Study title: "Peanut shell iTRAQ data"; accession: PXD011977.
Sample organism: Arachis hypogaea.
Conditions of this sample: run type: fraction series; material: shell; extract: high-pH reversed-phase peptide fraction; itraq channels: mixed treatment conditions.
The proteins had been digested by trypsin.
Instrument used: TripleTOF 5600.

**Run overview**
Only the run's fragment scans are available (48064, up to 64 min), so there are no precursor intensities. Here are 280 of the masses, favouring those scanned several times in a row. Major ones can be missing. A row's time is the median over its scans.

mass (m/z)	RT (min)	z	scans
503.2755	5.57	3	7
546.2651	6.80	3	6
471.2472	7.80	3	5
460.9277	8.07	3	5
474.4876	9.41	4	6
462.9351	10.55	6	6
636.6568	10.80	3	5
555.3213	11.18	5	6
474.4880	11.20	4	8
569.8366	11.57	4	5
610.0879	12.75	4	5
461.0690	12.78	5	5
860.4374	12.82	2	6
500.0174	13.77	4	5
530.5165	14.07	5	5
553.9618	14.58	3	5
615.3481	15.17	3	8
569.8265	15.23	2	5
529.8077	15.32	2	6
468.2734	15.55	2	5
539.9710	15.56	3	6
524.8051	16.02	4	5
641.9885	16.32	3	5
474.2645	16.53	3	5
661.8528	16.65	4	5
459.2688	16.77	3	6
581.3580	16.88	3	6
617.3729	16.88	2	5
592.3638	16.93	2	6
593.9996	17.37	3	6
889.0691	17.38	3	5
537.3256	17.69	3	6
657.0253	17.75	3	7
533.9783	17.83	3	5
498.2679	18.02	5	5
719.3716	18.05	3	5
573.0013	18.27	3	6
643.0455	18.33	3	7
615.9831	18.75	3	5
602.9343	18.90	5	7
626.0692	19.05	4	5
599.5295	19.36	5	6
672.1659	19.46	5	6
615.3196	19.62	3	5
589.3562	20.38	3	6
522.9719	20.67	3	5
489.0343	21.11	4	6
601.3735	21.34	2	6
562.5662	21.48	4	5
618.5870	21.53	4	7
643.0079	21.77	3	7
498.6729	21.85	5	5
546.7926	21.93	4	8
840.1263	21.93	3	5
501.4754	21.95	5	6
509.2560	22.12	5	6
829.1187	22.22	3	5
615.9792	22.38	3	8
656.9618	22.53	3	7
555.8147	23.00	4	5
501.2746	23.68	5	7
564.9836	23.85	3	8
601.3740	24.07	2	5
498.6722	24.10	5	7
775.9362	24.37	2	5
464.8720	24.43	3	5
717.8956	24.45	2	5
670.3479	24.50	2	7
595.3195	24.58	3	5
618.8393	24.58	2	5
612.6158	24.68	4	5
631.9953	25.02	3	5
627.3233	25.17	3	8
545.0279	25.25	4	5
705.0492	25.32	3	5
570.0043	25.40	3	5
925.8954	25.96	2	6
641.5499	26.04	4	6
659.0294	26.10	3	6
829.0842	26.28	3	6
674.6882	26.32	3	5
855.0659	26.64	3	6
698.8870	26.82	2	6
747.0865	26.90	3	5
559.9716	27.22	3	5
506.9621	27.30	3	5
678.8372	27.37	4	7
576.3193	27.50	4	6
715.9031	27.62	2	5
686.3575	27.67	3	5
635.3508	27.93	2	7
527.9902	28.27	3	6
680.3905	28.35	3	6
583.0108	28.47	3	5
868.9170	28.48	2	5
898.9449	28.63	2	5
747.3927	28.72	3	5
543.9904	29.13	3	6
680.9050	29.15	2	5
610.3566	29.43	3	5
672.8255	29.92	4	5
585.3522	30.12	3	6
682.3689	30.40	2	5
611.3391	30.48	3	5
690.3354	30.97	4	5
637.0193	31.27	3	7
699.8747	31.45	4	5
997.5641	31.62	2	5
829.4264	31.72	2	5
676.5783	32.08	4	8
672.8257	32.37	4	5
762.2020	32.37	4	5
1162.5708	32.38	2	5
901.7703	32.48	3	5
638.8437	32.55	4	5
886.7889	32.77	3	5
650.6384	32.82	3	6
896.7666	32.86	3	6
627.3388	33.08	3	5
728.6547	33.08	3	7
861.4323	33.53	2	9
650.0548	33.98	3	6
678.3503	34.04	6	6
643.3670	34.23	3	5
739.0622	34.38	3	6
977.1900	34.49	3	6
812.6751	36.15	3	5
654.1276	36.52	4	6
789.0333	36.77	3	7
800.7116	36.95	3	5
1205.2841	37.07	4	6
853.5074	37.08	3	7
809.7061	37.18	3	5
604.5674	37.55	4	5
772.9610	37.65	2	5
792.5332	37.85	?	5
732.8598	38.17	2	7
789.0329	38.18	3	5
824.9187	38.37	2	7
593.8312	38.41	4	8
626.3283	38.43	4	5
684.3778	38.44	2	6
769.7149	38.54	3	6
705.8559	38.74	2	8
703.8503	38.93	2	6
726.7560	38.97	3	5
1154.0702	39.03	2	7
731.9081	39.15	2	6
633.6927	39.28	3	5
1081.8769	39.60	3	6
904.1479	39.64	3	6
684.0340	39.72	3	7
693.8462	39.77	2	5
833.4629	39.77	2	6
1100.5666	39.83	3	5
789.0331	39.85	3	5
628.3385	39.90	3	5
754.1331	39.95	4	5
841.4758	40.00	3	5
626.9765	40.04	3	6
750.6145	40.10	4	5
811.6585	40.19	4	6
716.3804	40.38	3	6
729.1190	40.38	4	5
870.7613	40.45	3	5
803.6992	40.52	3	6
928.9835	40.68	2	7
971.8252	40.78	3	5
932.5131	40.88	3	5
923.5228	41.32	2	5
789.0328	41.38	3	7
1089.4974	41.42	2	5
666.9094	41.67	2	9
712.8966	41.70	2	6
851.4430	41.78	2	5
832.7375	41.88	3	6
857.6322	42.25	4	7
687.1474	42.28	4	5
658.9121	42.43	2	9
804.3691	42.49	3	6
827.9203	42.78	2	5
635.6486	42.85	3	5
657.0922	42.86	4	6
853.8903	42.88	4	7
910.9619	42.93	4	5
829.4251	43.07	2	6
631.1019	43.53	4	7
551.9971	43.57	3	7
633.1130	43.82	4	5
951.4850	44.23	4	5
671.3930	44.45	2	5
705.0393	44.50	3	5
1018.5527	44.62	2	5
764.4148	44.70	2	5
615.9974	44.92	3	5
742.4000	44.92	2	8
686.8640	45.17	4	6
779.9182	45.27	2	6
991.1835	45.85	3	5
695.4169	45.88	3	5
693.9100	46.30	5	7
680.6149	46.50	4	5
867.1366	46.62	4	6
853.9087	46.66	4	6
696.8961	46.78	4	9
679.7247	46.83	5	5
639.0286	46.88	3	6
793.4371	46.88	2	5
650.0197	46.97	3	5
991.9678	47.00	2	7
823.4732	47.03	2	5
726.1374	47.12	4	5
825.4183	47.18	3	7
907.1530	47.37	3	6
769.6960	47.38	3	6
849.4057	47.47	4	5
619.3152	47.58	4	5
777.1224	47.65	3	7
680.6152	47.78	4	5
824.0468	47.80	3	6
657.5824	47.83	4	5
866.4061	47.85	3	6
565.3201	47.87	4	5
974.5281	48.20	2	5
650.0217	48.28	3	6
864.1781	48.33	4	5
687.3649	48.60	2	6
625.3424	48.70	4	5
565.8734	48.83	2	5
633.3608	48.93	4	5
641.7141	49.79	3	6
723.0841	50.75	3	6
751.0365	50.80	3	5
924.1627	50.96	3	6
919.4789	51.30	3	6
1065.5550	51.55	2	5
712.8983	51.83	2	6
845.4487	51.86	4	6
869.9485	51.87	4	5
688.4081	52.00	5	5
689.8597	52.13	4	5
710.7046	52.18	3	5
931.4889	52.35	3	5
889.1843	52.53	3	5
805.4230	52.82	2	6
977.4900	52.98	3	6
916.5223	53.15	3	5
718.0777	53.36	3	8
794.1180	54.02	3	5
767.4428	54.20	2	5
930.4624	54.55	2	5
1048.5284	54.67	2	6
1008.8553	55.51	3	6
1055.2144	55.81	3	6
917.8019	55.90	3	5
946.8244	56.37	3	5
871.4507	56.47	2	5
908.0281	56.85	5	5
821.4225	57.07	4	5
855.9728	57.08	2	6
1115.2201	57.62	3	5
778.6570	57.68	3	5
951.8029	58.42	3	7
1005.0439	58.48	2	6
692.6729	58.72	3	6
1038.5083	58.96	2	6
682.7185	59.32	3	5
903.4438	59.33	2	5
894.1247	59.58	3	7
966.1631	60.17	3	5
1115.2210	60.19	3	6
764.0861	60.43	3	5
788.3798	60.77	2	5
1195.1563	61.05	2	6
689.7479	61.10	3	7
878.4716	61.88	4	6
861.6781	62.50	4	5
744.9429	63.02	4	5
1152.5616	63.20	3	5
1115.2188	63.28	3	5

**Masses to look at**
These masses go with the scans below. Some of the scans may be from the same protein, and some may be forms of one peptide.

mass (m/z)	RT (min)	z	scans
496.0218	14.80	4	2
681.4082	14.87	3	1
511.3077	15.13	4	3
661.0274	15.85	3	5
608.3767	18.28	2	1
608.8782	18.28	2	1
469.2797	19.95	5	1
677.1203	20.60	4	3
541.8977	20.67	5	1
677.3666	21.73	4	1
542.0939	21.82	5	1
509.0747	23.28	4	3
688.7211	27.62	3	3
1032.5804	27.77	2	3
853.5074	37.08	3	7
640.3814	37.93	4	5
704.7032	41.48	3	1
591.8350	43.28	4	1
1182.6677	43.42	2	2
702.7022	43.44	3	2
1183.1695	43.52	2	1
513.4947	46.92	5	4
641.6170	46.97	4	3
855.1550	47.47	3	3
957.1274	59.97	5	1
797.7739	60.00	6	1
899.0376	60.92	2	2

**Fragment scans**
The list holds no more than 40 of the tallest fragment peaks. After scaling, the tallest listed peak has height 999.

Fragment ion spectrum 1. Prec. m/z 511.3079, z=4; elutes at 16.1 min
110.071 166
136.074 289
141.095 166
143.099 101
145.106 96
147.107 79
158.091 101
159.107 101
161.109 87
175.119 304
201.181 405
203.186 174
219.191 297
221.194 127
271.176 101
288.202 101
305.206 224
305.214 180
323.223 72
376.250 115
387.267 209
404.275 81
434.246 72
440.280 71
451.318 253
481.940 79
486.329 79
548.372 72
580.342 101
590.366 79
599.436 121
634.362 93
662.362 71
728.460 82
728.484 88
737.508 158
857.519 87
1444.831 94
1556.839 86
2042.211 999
Fragment ions:
136.074 immonium Y
158.091 y1-NH3
175.119 y1
271.176 y2-NH3
288.202 y2
305.214 whole tag
387.267 y3
481.940 b6+++
728.460 y6
737.508 b1
857.519 y7
2042.211 prec
Matches:
#1 (+304.21)-K(+304.21)YREEELVVLR - secure
From: Lipoxygenase (Ahy_A09g045482, A0A445BMH6)

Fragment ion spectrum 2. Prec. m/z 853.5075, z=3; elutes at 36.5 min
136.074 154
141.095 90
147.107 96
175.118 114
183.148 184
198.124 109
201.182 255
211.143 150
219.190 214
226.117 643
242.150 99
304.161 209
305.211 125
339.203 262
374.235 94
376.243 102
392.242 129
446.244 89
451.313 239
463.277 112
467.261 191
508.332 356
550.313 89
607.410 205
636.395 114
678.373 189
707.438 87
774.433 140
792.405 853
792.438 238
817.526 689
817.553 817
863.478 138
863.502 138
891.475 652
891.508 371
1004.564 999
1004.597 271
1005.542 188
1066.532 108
Fragment ions:
183.148 int(IP-CO)
198.124 int(PQ-CO)
211.143 int(IP)
226.117 int(PQ)
242.150 int(QL)
305.211 whole tag
339.203 int(IPQ)
392.242 b1
451.313 y1
463.277 b2
467.261 int(PQLQ)
508.332 y2
550.313 b3
607.410 y3
678.373 b4
792.405 b5
817.553 y5
863.478 a6
891.475 b6
1004.564 b7
Matches:
#1 (+304.21)-SASQNVIPQLQSALPLVGK(+304.21) - secure
From: Lipoxygenase (Ahy_A09g045482, A0A445BMH6)

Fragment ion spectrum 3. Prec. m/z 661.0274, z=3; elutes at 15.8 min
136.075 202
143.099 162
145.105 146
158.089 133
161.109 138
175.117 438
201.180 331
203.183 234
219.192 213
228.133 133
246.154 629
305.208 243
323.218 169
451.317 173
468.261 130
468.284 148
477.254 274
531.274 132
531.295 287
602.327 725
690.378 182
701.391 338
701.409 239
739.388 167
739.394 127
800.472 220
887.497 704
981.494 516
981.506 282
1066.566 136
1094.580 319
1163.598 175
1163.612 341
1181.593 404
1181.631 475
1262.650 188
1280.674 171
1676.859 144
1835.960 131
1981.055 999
Fragment ions:
136.075 immonium Y
175.117 y1
228.133 int(NI)
246.154 y2
468.284 b1
531.295 y5
602.327 y6
690.378 b9++
701.391 y7
739.394 b3
800.472 y8
887.497 y9
981.506 b5
1094.580 b6
1163.612 b7-H2O
1181.631 b7
1280.674 b8
Matches:
#1 (+304.21)-YRDQNISVVAGVEAR - secure
From: adenine phosphoribosyltransferase (Ahy_A07g033117, A0A445C8I1)

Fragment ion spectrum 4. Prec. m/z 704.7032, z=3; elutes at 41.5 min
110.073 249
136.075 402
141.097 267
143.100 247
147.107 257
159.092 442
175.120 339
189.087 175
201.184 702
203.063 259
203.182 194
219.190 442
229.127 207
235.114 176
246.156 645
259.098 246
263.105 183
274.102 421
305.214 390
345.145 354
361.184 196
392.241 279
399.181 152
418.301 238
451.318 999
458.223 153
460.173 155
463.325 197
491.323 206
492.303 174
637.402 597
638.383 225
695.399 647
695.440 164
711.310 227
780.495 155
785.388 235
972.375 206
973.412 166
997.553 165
Fragment ions:
159.092 immonium W
203.063 b2
274.102 b3
305.214 whole tag
345.145 b4
451.318 y1
458.223 b5
637.402 y2
Matches:
#1 SDAAIVQDSELQAFWK(+304.21) - uncertain
#2 SDAALVQDSELQAFWK(+304.21) - uncertain
The sequence fits with Ile and with Leu.
From: Lipoxygenase (Ahy_A09g045482, A0A445BMH6), if the peptide is right

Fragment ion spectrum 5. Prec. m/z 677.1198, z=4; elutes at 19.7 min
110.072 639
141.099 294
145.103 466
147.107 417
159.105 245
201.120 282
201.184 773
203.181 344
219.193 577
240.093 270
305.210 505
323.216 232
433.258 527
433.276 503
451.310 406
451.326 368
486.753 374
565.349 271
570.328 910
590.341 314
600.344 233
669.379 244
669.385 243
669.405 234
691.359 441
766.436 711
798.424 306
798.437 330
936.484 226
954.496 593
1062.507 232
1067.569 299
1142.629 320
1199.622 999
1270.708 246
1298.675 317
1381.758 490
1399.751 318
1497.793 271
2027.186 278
Fragment ions:
110.072 immonium H
433.276 b1
451.326 y1
486.753 b6++
570.328 b2
669.405 b3
691.359 b11-H2O++
766.436 y4
798.437 b4
954.496 b6-H2O
1067.569 b7-H2O
1142.629 b8
1199.622 b9
1381.758 b11-H2O
1399.751 b11
Matches:
#1 (+304.21)-QHVESSLGGVTVEQAISNNK(+304.21) - secure
From: Lipoxygenase (Ahy_A09g045482, A0A445BMH6)

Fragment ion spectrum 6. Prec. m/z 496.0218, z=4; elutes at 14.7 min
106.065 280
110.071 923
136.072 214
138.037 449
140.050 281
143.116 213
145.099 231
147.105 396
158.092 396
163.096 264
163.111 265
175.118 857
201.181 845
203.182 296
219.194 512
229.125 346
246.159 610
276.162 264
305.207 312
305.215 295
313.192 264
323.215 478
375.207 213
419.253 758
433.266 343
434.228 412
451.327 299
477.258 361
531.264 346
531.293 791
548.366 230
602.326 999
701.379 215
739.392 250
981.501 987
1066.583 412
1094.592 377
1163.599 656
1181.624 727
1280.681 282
Same neutral mass as scan 3, in a different charge state. Shared peaks include that scan's b5, b6, b7, b8, y1, y2, y5 and y6.
Fragment ions:
158.092 y1-NH3
175.118 y1
229.125 y2-NH3
246.159 y2
434.228 b4++
531.293 y5
602.326 y6
739.392 b3
981.501 b5
1094.592 b6
1163.599 b7-H2O
1181.624 b7
1280.681 b8
Matches:
#1 (+304.21)-YRDQNISVVAGVEAR - secure
From: adenine phosphoribosyltransferase (Ahy_A07g033117, A0A445C8I1)

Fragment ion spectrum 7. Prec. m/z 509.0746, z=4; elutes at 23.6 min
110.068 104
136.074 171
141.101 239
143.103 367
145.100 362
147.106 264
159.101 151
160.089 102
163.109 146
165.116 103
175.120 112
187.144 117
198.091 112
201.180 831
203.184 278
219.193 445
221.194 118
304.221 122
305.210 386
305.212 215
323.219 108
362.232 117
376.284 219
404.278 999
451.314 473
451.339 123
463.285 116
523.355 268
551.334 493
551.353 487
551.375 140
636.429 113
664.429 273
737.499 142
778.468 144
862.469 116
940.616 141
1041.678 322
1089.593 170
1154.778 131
Fragment ions:
305.210 whole tag
376.284 a1
404.278 b1
451.314 y1
523.355 a2
551.353 b2
636.429 a3
664.429 b3
778.468 b4
1041.678 y4
1154.778 y5
Matches:
#1 (+304.21)-VFLNTITGK(+304.21)K(+304.21) - secure
From: a variant or close relative of Lipoxygenase (Ahy_A09g045482, A0A445BMH6)

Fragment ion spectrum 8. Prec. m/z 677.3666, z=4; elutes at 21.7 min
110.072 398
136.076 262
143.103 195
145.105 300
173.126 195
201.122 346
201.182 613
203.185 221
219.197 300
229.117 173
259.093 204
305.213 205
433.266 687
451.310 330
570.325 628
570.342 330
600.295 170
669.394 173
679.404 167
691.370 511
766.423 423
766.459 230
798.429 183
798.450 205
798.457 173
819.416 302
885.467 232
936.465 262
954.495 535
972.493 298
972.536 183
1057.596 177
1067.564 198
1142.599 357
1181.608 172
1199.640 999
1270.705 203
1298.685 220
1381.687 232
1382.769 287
Fragment ions:
110.072 immonium H
173.126 int(SL-CO)
201.122 int(SL)
229.117 int(VE)
433.266 b1
451.310 y1
570.325 b2
669.394 b3
679.404 y3
691.370 b11-H2O++
766.423 y4
798.429 b4
885.467 b5
954.495 b6-H2O
972.493 b6
1067.564 b7-H2O
1142.599 b8
1181.608 b9-H2O
1199.640 b9
1298.685 b10
Matches:
#1 (+304.21)-QHVESSLGGVTVEEAISNNK(+304.21) - secure
From: Lipoxygenase (Ahy_A09g045482, A0A445BMH6) (or a close relative)

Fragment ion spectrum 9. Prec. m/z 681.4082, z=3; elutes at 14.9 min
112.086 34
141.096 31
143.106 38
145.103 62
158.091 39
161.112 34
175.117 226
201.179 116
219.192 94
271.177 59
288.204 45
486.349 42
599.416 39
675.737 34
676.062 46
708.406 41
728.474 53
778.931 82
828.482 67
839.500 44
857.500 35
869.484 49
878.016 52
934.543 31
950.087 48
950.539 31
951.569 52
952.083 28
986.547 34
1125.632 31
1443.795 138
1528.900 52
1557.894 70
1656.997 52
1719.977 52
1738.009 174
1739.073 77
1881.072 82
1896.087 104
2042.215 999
Same neutral mass as scan 1, in a different charge state. Recurring here: that scan's y1, y2, y6 and y7.
Fragment ions:
112.086 immonium R-NH3
158.091 y1-NH3
175.117 y1
271.177 y2-NH3
288.204 y2
486.349 y4
599.416 y5
675.737 prec-NH3+++
728.474 y6
778.931 b7++
828.482 b8++
839.500 y7-H2O
857.500 y7
869.484 b9-NH3++
878.016 b9++
934.543 b10++
986.547 y8
1125.632 y9-NH3
1443.795 b6
1738.009 b9-NH3
2042.215 prec
Matches:
#1 (+304.21)-K(+304.21)YREEELVVLR - secure
From: Lipoxygenase (Ahy_A09g045482, A0A445BMH6)

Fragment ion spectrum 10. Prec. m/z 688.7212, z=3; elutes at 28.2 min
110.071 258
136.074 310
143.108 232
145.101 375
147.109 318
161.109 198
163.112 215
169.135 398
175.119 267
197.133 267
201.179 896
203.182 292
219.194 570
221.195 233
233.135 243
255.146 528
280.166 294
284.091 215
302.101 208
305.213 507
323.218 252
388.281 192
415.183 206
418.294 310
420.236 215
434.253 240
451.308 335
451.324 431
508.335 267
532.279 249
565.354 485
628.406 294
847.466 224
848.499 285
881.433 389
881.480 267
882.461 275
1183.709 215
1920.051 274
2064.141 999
Fragment ions:
136.074 immonium Y
175.119 y1
255.146 y2-NH3
305.213 whole tag
323.218 b3++
418.294 b1
532.279 y4
628.406 b3-NH3
881.433 y7
1183.709 b9
2064.141 prec
Matches:
#1 (+304.21)-LARPVLGGN(+0.98)TTFPYPR - favoured
From: Lipoxygenase (Ahy_A09g045482, A0A445BMH6), if the peptide is right

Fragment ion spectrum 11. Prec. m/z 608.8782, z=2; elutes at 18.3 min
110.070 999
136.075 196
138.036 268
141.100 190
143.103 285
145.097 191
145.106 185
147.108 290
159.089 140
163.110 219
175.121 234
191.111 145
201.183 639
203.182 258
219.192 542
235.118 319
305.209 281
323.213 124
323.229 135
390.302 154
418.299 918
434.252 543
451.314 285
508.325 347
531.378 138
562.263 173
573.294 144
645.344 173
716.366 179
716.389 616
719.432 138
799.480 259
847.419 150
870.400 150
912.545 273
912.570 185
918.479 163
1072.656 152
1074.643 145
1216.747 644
Fragment ions: no assignments
Matches: unidentified

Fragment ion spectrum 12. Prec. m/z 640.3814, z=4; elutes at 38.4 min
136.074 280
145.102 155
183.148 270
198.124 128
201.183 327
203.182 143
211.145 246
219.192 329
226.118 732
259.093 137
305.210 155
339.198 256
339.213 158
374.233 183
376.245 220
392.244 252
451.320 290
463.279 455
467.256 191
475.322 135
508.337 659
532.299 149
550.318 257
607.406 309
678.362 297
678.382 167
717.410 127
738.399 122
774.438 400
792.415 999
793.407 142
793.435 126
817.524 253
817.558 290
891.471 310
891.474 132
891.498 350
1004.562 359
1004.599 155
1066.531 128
The same neutral mass as scan 2, in a different charge state, but 2 min later. The peaks in common include that scan's b4, b5, b6, b7, y1, y2, y3 and y5.
Fragment ions:
183.148 int(IP-CO)
198.124 int(PQ-CO)
211.145 int(IP)
226.118 int(PQ)
392.244 b1
451.320 y1
463.279 b2
508.337 y2
532.299 b3-H2O
550.318 b3
607.406 y3
678.382 b4
792.415 b5
817.558 y5
891.474 b6
1004.562 b7
Matches:
#1 (+304.21)-SASQNVIPQLQSALPLVGK(+304.21) - secure
From: Lipoxygenase (Ahy_A09g045482, A0A445BMH6)

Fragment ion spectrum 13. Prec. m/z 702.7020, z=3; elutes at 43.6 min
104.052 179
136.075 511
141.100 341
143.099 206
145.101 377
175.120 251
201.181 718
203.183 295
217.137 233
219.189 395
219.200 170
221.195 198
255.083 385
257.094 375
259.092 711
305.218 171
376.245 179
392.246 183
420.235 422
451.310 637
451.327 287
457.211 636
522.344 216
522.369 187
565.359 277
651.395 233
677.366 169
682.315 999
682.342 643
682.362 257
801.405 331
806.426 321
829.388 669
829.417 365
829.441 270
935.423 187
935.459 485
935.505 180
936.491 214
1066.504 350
Fragment ions:
104.052 immonium M
392.246 a1
420.235 b1
451.310 y1
565.359 y2
677.366 b4
806.426 b5
935.459 b6
1066.504 b7
Matches:
#1 (+304.21)-DSLGEEMVLMMNK(+304.21) via the M+1 peak - secure
From: Carbohydrate kinase PfkB domain-containing protein (Ahy_A06g027138, A0A445CMS0)

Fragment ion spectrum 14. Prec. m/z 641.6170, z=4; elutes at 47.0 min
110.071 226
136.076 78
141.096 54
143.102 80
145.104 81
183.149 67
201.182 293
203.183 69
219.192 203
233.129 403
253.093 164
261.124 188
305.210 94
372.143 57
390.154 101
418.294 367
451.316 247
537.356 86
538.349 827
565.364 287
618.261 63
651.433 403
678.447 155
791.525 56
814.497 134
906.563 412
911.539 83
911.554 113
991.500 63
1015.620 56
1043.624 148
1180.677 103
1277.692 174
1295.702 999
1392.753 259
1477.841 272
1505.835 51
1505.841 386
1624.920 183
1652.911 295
Fragment ions:
110.071 immonium H
136.076 immonium Y
233.129 int(PY-CO)
253.093 int(DH)
261.124 int(PY)
305.210 whole tag
390.154 int(DHH)
418.294 b1
451.316 y1
538.349 y2
565.364 b2
651.433 y3
678.447 b3
791.525 b4
814.497 y4
906.563 b5
911.554 y5
1015.620 a6
1043.624 b6
1180.677 b7
1277.692 b8-H2O
1295.702 b8
1392.753 b9
1477.841 a10
1505.841 b10
1624.920 a11
1652.911 b11
Matches:
#1 (+304.21)-LFILDHHDPLFPYLSK(+304.21) - secure
From: Lipoxygenase (Ahy_A09g045482, A0A445BMH6)

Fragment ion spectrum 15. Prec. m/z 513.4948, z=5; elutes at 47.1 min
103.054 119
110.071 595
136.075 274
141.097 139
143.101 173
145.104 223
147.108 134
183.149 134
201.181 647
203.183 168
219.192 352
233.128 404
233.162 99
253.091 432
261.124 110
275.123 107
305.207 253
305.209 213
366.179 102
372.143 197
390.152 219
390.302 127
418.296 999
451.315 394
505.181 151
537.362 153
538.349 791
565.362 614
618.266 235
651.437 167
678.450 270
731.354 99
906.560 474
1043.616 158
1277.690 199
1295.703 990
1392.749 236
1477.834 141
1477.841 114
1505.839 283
The same neutral mass as scan 14, at another charge and at about the same time. Recurring here: scan 14's b5, b6, b8, b9, b10, y1, y2 and y3.
Fragment ions:
110.071 immonium H
136.075 immonium Y
233.128 int(PY-CO)
253.091 int(DH)
261.124 int(PY)
275.123 int(HH)
305.209 whole tag
366.179 int(LDH)
390.152 int(DHH)
390.302 a1
418.296 b1
451.315 y1
505.181 int(DHHD)
537.362 a2
538.349 y2
565.362 b2
651.437 y3
678.450 b3
906.560 b5
1043.616 b6
1277.690 b8-H2O
1295.703 b8
1392.749 b9
1477.841 a10
1505.839 b10
Matches:
#1 (+304.21)-LFILDHHDPLFPYLSK(+304.21) - secure
From: Lipoxygenase (Ahy_A09g045482, A0A445BMH6)

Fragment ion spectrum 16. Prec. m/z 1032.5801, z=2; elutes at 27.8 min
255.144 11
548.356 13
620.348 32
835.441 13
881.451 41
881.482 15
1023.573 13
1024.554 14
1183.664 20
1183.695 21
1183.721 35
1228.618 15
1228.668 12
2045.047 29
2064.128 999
Fragment ions:
255.144 y2-NH3
881.451 y7
1023.573 prec-H2O++
1183.721 b9
Matches:
#1 (+304.21)-LARPVLGGN(+0.98)TTFPYPR - uncertain
From: Lipoxygenase (Ahy_A09g045482, A0A445BMH6), if the peptide is right

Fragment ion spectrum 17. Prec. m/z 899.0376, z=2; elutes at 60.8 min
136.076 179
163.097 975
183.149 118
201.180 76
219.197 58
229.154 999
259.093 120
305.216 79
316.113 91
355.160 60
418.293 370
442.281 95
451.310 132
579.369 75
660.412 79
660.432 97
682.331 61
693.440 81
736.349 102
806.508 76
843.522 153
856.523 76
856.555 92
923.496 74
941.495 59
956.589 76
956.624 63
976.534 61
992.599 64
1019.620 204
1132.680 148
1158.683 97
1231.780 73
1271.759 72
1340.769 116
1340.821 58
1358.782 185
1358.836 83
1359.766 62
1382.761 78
Fragment ions:
229.154 y2
418.293 b1
843.522 b5
956.624 b6
1158.683 b8
1271.759 b9
1340.769 b10-H2O
1358.782 b10
Matches:
#1 (+304.21)-LPTNILSDLSPIPL - secure
From: Lipoxygenase (Ahy_A09g045482, A0A445BMH6)

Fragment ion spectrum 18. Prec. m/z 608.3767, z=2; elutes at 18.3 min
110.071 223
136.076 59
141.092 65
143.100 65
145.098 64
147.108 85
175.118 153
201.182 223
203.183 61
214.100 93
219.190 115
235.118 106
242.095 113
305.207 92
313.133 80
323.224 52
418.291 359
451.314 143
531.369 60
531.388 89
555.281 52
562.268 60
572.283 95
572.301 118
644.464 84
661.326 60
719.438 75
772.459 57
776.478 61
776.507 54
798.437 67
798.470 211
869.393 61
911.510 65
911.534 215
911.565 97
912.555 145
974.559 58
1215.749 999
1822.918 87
Fragment ions:
110.071 immonium H
136.076 immonium Y
175.118 y1
418.291 b1
531.388 b2
572.301 y4
644.464 b3
798.470 y6
1215.749 prec
Matches:
#1 (+304.21)-LLLPHYR - probable
From: Lipoxygenase (Ahy_A09g045482, A0A445BMH6)

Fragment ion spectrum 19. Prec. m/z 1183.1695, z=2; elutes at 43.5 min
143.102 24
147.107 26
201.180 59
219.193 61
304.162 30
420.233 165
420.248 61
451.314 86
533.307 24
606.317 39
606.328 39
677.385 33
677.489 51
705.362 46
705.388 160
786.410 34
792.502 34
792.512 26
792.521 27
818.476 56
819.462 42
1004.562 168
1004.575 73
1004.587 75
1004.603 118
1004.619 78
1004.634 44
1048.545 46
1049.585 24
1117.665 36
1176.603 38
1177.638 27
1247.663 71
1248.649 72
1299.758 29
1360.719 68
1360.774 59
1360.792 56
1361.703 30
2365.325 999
Fragment ions:
420.233 b1
451.314 y1
606.317 b2
677.385 a3
677.489 y3
705.388 b3
792.512 y4
818.476 b4
1004.587 y6
1048.545 b6
1117.665 y7
1176.603 b7
1247.663 b8
1299.758 y9-NH3
1360.719 b9
Matches:
#1 (+304.21)-DWVLTEQALPN(+0.98)DLLK(+304.21) via the M+1 peak - probable
From: Lipoxygenase (Ahy_A09g045482, A0A445BMH6)

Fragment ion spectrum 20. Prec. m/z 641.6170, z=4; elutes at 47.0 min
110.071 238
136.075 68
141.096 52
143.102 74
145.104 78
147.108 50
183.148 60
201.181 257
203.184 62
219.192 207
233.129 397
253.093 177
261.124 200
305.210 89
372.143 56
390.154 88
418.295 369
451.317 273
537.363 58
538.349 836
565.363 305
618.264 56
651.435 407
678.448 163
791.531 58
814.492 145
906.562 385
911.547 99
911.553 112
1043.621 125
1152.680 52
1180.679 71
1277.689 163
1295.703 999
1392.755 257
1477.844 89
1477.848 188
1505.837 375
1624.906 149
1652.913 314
The same precursor as scan 14 and at about the same time. Recurring here: that scan's b9, b10, b11, y1, y2, y3, y4 and y5.
Fragment ions:
110.071 immonium H
136.075 immonium Y
233.129 int(PY-CO)
253.093 int(DH)
261.124 int(PY)
305.210 whole tag
390.154 int(DHH)
418.295 b1
451.317 y1
537.363 a2
538.349 y2
565.363 b2
651.435 y3
678.448 b3
791.531 b4
814.492 y4
906.562 b5
911.553 y5
1043.621 b6
1152.680 a7
1180.679 b7
1277.689 b8-H2O
1295.703 b8
1392.755 b9
1477.844 a10
1505.837 b10
1624.906 a11
1652.913 b11
Matches:
#1 (+304.21)-LFILDHHDPLFPYLSK(+304.21) - secure
From: Lipoxygenase (Ahy_A09g045482, A0A445BMH6)

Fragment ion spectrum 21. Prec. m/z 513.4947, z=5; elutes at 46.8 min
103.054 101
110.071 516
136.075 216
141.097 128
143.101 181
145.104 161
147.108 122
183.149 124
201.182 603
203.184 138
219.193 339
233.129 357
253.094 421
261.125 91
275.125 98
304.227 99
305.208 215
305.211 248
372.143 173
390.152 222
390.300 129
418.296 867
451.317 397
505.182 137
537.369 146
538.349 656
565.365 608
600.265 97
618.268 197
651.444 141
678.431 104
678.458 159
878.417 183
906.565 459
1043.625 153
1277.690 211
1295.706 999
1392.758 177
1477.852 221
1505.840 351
The same precursor as scan 15 and at about the same time. Recurring here: scan 15's b5, b6, b8, b9, b10, y1, y2 and y3.
Fragment ions:
110.071 immonium H
136.075 immonium Y
233.129 int(PY-CO)
253.094 int(DH)
261.125 int(PY)
275.125 int(HH)
305.211 whole tag
390.152 int(DHH)
390.300 a1
418.296 b1
451.317 y1
505.182 int(DHHD)
537.369 a2
538.349 y2
565.365 b2
651.444 y3
678.458 b3
906.565 b5
1043.625 b6
1277.690 b8-H2O
1295.706 b8
1392.758 b9
1477.852 a10
1505.840 b10
Matches:
#1 (+304.21)-LFILDHHDPLFPYLSK(+304.21) - secure
From: Lipoxygenase (Ahy_A09g045482, A0A445BMH6)

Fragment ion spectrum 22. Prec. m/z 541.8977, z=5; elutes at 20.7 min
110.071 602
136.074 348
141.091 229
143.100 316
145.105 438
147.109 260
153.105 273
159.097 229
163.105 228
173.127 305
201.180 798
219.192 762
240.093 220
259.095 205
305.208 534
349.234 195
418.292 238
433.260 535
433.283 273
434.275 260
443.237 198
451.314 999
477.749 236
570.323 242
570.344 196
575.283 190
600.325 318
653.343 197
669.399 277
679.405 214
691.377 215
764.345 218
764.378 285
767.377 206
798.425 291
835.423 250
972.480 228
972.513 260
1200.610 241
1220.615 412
The same neutral mass as scan 5, in a different charge state. The peaks in common include that scan's b2, b3 and b4.
Fragment ions:
110.071 immonium H
443.237 b5++
451.314 y1
477.749 b6-H2O++
570.323 b2
600.325 b9++
669.399 b3
679.405 y3
691.377 b11-H2O++
798.425 b4
972.513 b6
Matches:
#1 (+304.21)-QHVESSLGGVTVEQAISNNK(+304.21) - probable
From: Lipoxygenase (Ahy_A09g045482, A0A445BMH6)

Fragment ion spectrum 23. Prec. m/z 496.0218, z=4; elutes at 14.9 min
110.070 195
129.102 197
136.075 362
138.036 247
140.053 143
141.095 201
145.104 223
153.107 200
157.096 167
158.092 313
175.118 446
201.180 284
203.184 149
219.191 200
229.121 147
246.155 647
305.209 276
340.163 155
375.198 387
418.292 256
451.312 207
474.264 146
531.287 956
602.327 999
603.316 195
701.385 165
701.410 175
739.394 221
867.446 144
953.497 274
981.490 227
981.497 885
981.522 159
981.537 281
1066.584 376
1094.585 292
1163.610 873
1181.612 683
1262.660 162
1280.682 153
The same precursor as scan 6 and at about the same time. Shared peaks include that scan's b5, b6, b7, b8, y1, y2, y5 and y6.
Fragment ions:
129.102 int(GV-CO)
136.075 immonium Y
157.096 int(GV)
158.092 y1-NH3
175.118 y1
229.121 y4-NH3++
246.155 y2
305.209 whole tag
375.198 y3
474.264 y4
531.287 y5
602.327 y6
701.385 y7
739.394 b3
867.446 b4
981.497 b5
1066.584 a6
1094.585 b6
1163.610 b7-H2O
1181.612 b7
1262.660 b8-H2O
1280.682 b8
Matches:
#1 (+304.21)-YRDQNISVVAGVEAR - secure
From: adenine phosphoribosyltransferase (Ahy_A07g033117, A0A445C8I1)

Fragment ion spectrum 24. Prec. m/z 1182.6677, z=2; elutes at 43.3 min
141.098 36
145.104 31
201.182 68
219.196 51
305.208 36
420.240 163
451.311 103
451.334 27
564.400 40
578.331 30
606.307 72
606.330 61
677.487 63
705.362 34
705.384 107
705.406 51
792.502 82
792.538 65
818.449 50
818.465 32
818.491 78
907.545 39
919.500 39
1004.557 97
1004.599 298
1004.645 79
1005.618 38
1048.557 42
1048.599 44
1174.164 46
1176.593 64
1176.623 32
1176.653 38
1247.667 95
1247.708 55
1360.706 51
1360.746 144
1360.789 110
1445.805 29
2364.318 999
Fragment ions:
420.240 b1
451.311 y1
564.400 y2
578.331 a2
606.330 b2
677.487 y3
705.384 b3
792.502 y4
818.465 b4
907.545 y5
1004.599 y6
1048.557 b6
1174.164 prec-NH3++
1176.623 b7
1247.667 b8
1360.746 b9
1445.805 y10
2364.318 prec
Matches:
#1 (+304.21)-DWVLTEQALPN(+0.98)DLLK(+304.21) - secure
From: Lipoxygenase (Ahy_A09g045482, A0A445BMH6)

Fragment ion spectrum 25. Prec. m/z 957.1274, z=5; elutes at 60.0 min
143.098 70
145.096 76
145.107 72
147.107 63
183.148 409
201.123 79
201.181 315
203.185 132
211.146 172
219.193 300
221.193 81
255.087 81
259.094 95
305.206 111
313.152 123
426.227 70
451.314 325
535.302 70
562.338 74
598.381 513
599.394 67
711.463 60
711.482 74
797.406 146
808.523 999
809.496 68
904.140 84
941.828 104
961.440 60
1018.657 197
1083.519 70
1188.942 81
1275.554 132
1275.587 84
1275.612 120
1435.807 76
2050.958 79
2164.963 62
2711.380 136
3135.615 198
Fragment ions:
183.148 int(LP-CO)
201.123 int(LS)
211.146 int(LP)
313.152 int(PTN)
451.314 y1
535.302 b2
598.381 y2
711.463 y3
797.406 b4
808.523 y4
904.140 b18+++
941.828 b19+++
1018.657 y6
1275.554 b8
2050.958 b14
2164.963 b16
3135.615 b22
Matches:
#1 (+304.21)-TEFDSFEDVRDLYEGGIK(+304.21)LPTNILSDLSPIPLFK(+304.21) - probable
From: Lipoxygenase (Ahy_A09g045482, A0A445BMH6)

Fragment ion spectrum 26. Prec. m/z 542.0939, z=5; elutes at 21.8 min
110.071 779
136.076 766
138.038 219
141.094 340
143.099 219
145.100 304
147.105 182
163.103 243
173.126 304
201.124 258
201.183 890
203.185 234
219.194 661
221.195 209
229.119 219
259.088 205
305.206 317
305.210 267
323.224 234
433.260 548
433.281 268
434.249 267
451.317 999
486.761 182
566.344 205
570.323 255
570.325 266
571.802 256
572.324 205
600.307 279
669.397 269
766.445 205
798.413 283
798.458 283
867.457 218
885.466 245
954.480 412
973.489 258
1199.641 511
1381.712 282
Same neutral mass as scan 8, at another charge and at about the same time. Recurring here: that scan's b2, b3, b5, b9 and y1.
Fragment ions:
110.071 immonium H
305.210 whole tag
451.317 y1
486.761 b6++
570.325 b2
571.802 b8++
669.397 b3
766.445 y4
867.457 b5-H2O
885.466 b5
954.480 b6-H2O
1199.641 b9
1381.712 b11-H2O
Matches:
#1 (+304.21)-QHVESSLGGVTVEEAISNNK(+304.21) - probable
From: Lipoxygenase (Ahy_A09g045482, A0A445BMH6) (or a close relative)

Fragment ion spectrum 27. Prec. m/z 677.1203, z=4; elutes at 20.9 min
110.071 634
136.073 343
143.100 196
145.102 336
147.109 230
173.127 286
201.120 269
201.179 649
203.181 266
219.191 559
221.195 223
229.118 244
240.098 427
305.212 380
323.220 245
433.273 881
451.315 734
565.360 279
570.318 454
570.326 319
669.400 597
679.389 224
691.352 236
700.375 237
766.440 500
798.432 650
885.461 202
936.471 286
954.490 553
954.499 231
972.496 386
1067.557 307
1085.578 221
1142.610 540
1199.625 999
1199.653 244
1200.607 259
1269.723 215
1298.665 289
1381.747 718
Same neutral mass as scan 22, in a different charge state and at about the same time. Recurring here: that scan's b2, b3, b4, b6, y1 and y3.
Fragment ions:
110.071 immonium H
173.127 int(SL-CO)
201.120 int(SL)
229.118 int(VE)
305.212 whole tag
433.273 b1
451.315 y1
565.360 y2
570.326 b2
669.400 b3
679.389 y3
700.375 b11++
766.440 y4
798.432 b4
885.461 b5
954.490 b6-H2O
954.499 y16++
972.496 b6
1067.557 b7-H2O
1085.578 b7
1142.610 b8
1199.625 b9
1381.747 b11-H2O
Matches:
#1 (+304.21)-QHVESSLGGVTVEQAISNNK(+304.21) - secure
From: Lipoxygenase (Ahy_A09g045482, A0A445BMH6)

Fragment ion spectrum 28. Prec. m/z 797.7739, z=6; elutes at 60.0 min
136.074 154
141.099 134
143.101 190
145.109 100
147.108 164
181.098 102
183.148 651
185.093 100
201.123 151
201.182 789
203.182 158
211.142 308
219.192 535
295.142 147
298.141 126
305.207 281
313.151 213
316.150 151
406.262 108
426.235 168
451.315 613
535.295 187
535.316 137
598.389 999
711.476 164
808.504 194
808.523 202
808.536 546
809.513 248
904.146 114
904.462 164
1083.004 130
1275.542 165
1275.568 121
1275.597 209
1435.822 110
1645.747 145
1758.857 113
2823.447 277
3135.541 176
Same neutral mass as scan 25, at another charge and at about the same time. Recurring here: that scan's b2, b8, b18+++, y1, y2, y3 and y4.
Fragment ions:
136.074 immonium Y
295.142 int(PTN-H2O)
298.141 int(LSD-H2O)
313.151 int(PTN)
316.150 int(LSD)
406.262 b1
426.235 int(LPTN)
451.315 y1
535.295 b2
598.389 y2
711.476 y3
808.523 y4
904.146 b18+++
1083.004 b16++
1275.568 b8
1645.747 b11
1758.857 b12
2823.447 b19
Matches:
#1 (+304.21)-TEFDSFEDVRDLYEGGIK(+304.21)LPTNILSDLSPIPLFK(+304.21) - probable
From: Lipoxygenase (Ahy_A09g045482, A0A445BMH6)

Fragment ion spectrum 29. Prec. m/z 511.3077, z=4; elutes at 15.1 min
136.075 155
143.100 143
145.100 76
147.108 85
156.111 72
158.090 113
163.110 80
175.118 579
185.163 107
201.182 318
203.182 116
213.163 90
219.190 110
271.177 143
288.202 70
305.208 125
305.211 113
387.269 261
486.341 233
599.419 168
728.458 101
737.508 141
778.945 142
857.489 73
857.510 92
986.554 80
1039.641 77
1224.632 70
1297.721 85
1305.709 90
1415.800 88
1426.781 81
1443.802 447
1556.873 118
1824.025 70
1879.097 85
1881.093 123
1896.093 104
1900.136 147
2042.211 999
The same precursor as scan 1. The peaks in common include that scan's b1, y1, y2, y3, y6 and y7.
Fragment ions:
136.075 immonium Y
158.090 y1-NH3
175.118 y1
271.177 y2-NH3
288.202 y2
305.211 whole tag
387.269 y3
486.341 y4
599.419 y5
728.458 y6
737.508 b1
778.945 b7++
857.510 y7
986.554 y8
1039.641 b3-NH3
1297.721 b5-NH3
1305.709 y10
1415.800 a6
1426.781 b6-NH3
1443.802 b6
1556.873 b7
2042.211 prec
Matches:
#1 (+304.21)-K(+304.21)YREEELVVLR - secure
From: Lipoxygenase (Ahy_A09g045482, A0A445BMH6)

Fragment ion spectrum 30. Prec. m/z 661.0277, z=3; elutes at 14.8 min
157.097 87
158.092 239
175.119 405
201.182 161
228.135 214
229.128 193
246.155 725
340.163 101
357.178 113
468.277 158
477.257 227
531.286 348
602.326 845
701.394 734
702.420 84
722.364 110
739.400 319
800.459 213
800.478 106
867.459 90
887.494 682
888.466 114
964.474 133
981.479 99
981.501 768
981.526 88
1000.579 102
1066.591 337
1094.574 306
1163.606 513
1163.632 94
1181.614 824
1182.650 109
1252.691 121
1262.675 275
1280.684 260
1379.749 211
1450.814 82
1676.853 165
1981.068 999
Same precursor as scan 3. The peaks in common include scan 3's b8, y1, y2, y5, y6, y7, y8 and y9.
Fragment ions:
157.097 int(GV)
158.092 y1-NH3
175.119 y1
228.135 int(NI)
229.128 y2-NH3
246.155 y2
357.178 int(AGVE)
468.277 b1
531.286 y5
602.326 y6
701.394 y7
722.364 b3-NH3
739.400 b3
800.459 y8
867.459 b4
887.494 y9
964.474 b5-NH3
981.501 b5
1000.579 y10
1066.591 a6
1094.574 b6
1163.606 b7-H2O
1181.614 b7
1252.691 a8
1262.675 b8-H2O
1280.684 b8
1379.749 b9
1981.068 prec
Matches:
#1 (+304.21)-YRDQNISVVAGVEAR - secure
From: adenine phosphoribosyltransferase (Ahy_A07g033117, A0A445C8I1)

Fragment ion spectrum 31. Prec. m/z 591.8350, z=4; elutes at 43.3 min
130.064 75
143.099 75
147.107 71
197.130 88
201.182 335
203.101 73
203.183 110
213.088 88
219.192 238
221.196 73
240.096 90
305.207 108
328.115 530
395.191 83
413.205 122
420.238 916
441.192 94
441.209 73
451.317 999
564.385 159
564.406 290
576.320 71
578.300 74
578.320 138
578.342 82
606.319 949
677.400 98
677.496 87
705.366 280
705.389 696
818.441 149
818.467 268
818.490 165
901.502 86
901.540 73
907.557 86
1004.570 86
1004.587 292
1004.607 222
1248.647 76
Same neutral mass as scan 24, in a different charge state and at about the same time. The peaks in common include that scan's b2, b3, b4, y1, y2, y3, y5 and y6.
Fragment ions:
213.088 int(PN(+0.98))
328.115 int(PN(+0.98)D)
420.238 b1
451.317 y1
564.406 y2
578.320 a2
606.319 b2
677.400 a3
677.496 y3
705.389 b3
818.467 b4
901.502 b5-H2O
907.557 y5
1004.587 y6
Matches:
#1 (+304.21)-DWVLTEQALPN(+0.98)DLLK(+304.21) - favoured
#2 (+304.21)-DWVLTEQ(+0.98)ALPNDLLK(+304.21) - outside chance
Too few site-determining ions to place the modification firmly.
From: Lipoxygenase (Ahy_A09g045482, A0A445BMH6)

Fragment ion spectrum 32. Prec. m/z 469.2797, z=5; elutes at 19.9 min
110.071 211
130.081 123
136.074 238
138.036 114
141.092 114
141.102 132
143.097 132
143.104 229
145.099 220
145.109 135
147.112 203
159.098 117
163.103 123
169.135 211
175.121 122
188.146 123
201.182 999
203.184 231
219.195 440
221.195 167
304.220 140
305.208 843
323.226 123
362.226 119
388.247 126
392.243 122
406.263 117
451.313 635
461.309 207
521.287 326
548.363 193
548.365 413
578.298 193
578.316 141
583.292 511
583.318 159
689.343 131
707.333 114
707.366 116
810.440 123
Fragment ions:
406.263 b1
451.313 y1
521.287 b2
548.365 y2
578.316 b3
689.343 b4-H2O
Matches:
#1 (+304.21)-TDGEQALK(+304.21)FPVPK(+304.21) - probable
From: Lipoxygenase (Ahy_A09g045482, A0A445BMH6)

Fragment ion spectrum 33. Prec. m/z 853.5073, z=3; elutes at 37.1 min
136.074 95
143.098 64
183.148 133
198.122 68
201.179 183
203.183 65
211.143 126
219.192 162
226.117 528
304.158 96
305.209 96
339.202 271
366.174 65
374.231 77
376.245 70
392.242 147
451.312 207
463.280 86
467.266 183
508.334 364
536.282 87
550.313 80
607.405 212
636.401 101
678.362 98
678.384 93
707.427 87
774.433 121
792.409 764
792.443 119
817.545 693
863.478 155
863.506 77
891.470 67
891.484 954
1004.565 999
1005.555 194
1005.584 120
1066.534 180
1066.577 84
Same precursor as scan 2. Shared peaks include that scan's b4, b5, b6, b7, y1, y2, y3 and y5.
Fragment ions:
183.148 int(IP-CO)
198.122 int(PQ-CO)
211.143 int(IP)
226.117 int(PQ)
305.209 whole tag
339.202 int(IPQ)
392.242 b1
451.312 y1
463.280 b2
508.334 y2
550.313 b3
607.405 y3
678.362 b4
792.409 b5
817.545 y5
863.478 a6
891.484 b6
1004.565 b7
Matches:
#1 (+304.21)-SASQNVIPQLQSALPLVGK(+304.21) - secure
From: Lipoxygenase (Ahy_A09g045482, A0A445BMH6)

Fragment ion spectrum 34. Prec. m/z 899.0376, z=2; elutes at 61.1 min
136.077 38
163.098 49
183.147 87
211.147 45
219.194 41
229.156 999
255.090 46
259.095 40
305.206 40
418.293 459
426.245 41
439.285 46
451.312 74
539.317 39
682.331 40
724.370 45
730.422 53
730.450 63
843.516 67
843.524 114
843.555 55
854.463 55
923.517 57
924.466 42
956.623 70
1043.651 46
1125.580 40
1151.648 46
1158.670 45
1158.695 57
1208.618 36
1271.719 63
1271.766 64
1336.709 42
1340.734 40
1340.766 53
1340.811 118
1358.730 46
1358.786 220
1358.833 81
Same precursor as scan 17 and at about the same time. Shared peaks include scan 17's b1, b5, b6, b8, b9, b10 and y2.
Fragment ions:
229.156 y2
418.293 b1
439.285 y4
539.317 int(PTNIL)
730.450 b4
843.524 b5
956.623 b6
1043.651 b7
1158.670 b8
1271.766 b9
1340.766 b10-H2O
1358.786 b10
Matches:
#1 (+304.21)-LPTNILSDLSPIPL - secure
From: Lipoxygenase (Ahy_A09g045482, A0A445BMH6)

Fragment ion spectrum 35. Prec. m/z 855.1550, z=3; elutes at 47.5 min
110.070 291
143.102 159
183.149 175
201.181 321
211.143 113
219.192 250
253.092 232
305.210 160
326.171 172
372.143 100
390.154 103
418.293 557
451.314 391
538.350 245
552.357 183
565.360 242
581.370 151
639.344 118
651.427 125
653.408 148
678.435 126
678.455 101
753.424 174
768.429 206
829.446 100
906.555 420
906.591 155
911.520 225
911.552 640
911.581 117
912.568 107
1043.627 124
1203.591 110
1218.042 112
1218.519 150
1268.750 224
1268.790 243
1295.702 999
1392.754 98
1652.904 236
Same neutral mass as scan 14, at another charge. The peaks in common include that scan's b6, b8, b9, b11, y1, y2, y3 and y5.
Fragment ions:
110.070 immonium H
183.149 int(PL-CO)
211.143 int(PL)
253.092 int(DH)
305.210 whole tag
326.171 int(DPL)
390.154 int(DHH)
418.293 b1
451.314 y1
538.350 y2
565.360 b2
639.344 b8-H2O++
651.427 y3
678.455 b3
753.424 b10++
829.446 y11++
906.555 b5
911.552 y5
1043.627 b6
1268.750 y8
1295.702 b8
1392.754 b9
1652.904 b11
Matches:
#1 (+304.21)-LFILDHHDPLFPYLSK(+304.21) - secure
From: Lipoxygenase (Ahy_A09g045482, A0A445BMH6)

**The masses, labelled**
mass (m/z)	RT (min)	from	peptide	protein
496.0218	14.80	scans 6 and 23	(+304.21)-YRDQNISVVAGVEAR	adenine phosphoribosyltransferase (A0A445C8I1)
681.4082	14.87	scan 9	(+304.21)-K(+304.21)YREEELVVLR	Lipoxygenase (A0A445BMH6)
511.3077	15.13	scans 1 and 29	(+304.21)-K(+304.21)YREEELVVLR	Lipoxygenase (A0A445BMH6)
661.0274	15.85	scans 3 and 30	(+304.21)-YRDQNISVVAGVEAR	adenine phosphoribosyltransferase (A0A445C8I1)
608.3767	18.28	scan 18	(+304.21)-LLLPHYR	Lipoxygenase (A0A445BMH6)
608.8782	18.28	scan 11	unknown	-
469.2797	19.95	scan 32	(+304.21)-TDGEQALK(+304.21)FPVPK(+304.21)	Lipoxygenase (A0A445BMH6)
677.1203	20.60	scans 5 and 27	(+304.21)-QHVESSLGGVTVEQAISNNK(+304.21)	Lipoxygenase (A0A445BMH6)
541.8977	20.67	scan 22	(+304.21)-QHVESSLGGVTVEQAISNNK(+304.21)	Lipoxygenase (A0A445BMH6)
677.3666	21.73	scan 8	(+304.21)-QHVESSLGGVTVEEAISNNK(+304.21)	Lipoxygenase (A0A445BMH6) (or a close relative)
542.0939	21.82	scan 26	(+304.21)-QHVESSLGGVTVEEAISNNK(+304.21)	Lipoxygenase (A0A445BMH6) (or a close relative)
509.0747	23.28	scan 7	(+304.21)-VFLNTITGK(+304.21)K(+304.21)	a variant or close relative of Lipoxygenase (A0A445BMH6)
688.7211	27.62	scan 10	(+304.21)-LARPVLGGN(+0.98)TTFPYPR (uncertain)	Lipoxygenase (A0A445BMH6), if the peptide is right
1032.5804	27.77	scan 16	(+304.21)-LARPVLGGN(+0.98)TTFPYPR (uncertain)	Lipoxygenase (A0A445BMH6), if the peptide is right
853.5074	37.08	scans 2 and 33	(+304.21)-SASQNVIPQLQSALPLVGK(+304.21)	Lipoxygenase (A0A445BMH6)
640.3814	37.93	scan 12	(+304.21)-SASQNVIPQLQSALPLVGK(+304.21)	Lipoxygenase (A0A445BMH6)
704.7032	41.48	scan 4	SDAAIVQDSELQAFWK(+304.21) (only a guess)	Lipoxygenase (A0A445BMH6), if the peptide is right
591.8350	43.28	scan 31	(+304.21)-DWVLTEQALPN(+0.98)DLLK(+304.21) (site uncertain)	Lipoxygenase (A0A445BMH6)
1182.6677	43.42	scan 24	(+304.21)-DWVLTEQALPN(+0.98)DLLK(+304.21)	Lipoxygenase (A0A445BMH6)
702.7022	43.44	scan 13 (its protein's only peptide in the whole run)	(+304.21)-DSLGEEMVLMMNK(+304.21) via the M+1 peak	Carbohydrate kinase PfkB domain-containing protein (A0A445CMS0) (rests on one peptide)
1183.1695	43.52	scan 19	(+304.21)-DWVLTEQALPN(+0.98)DLLK(+304.21) via the M+1 peak	Lipoxygenase (A0A445BMH6)
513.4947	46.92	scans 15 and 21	(+304.21)-LFILDHHDPLFPYLSK(+304.21)	Lipoxygenase (A0A445BMH6)
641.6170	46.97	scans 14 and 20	(+304.21)-LFILDHHDPLFPYLSK(+304.21)	Lipoxygenase (A0A445BMH6)
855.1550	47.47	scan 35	(+304.21)-LFILDHHDPLFPYLSK(+304.21)	Lipoxygenase (A0A445BMH6)
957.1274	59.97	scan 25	(+304.21)-TEFDSFEDVRDLYEGGIK(+304.21)LPTNILSDLSPIPLFK(+304.21)	Lipoxygenase (A0A445BMH6)
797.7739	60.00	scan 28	(+304.21)-TEFDSFEDVRDLYEGGIK(+304.21)LPTNILSDLSPIPLFK(+304.21)	Lipoxygenase (A0A445BMH6)
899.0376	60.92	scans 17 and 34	(+304.21)-LPTNILSDLSPIPL	Lipoxygenase (A0A445BMH6)

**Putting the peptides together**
- Scans 1, 2, 5, 7, 8, 9, 12, 14, 15, 17, 18, 19, 20, 21, 22, 24, 25, 26, 27, 28, 29, 31, 32, 33, 34 and 35: 11 peptides of Lipoxygenase (Ahy_A09g045482, A0A445BMH6) or of its close relatives. Scans 4, 10 and 16 may belong here too.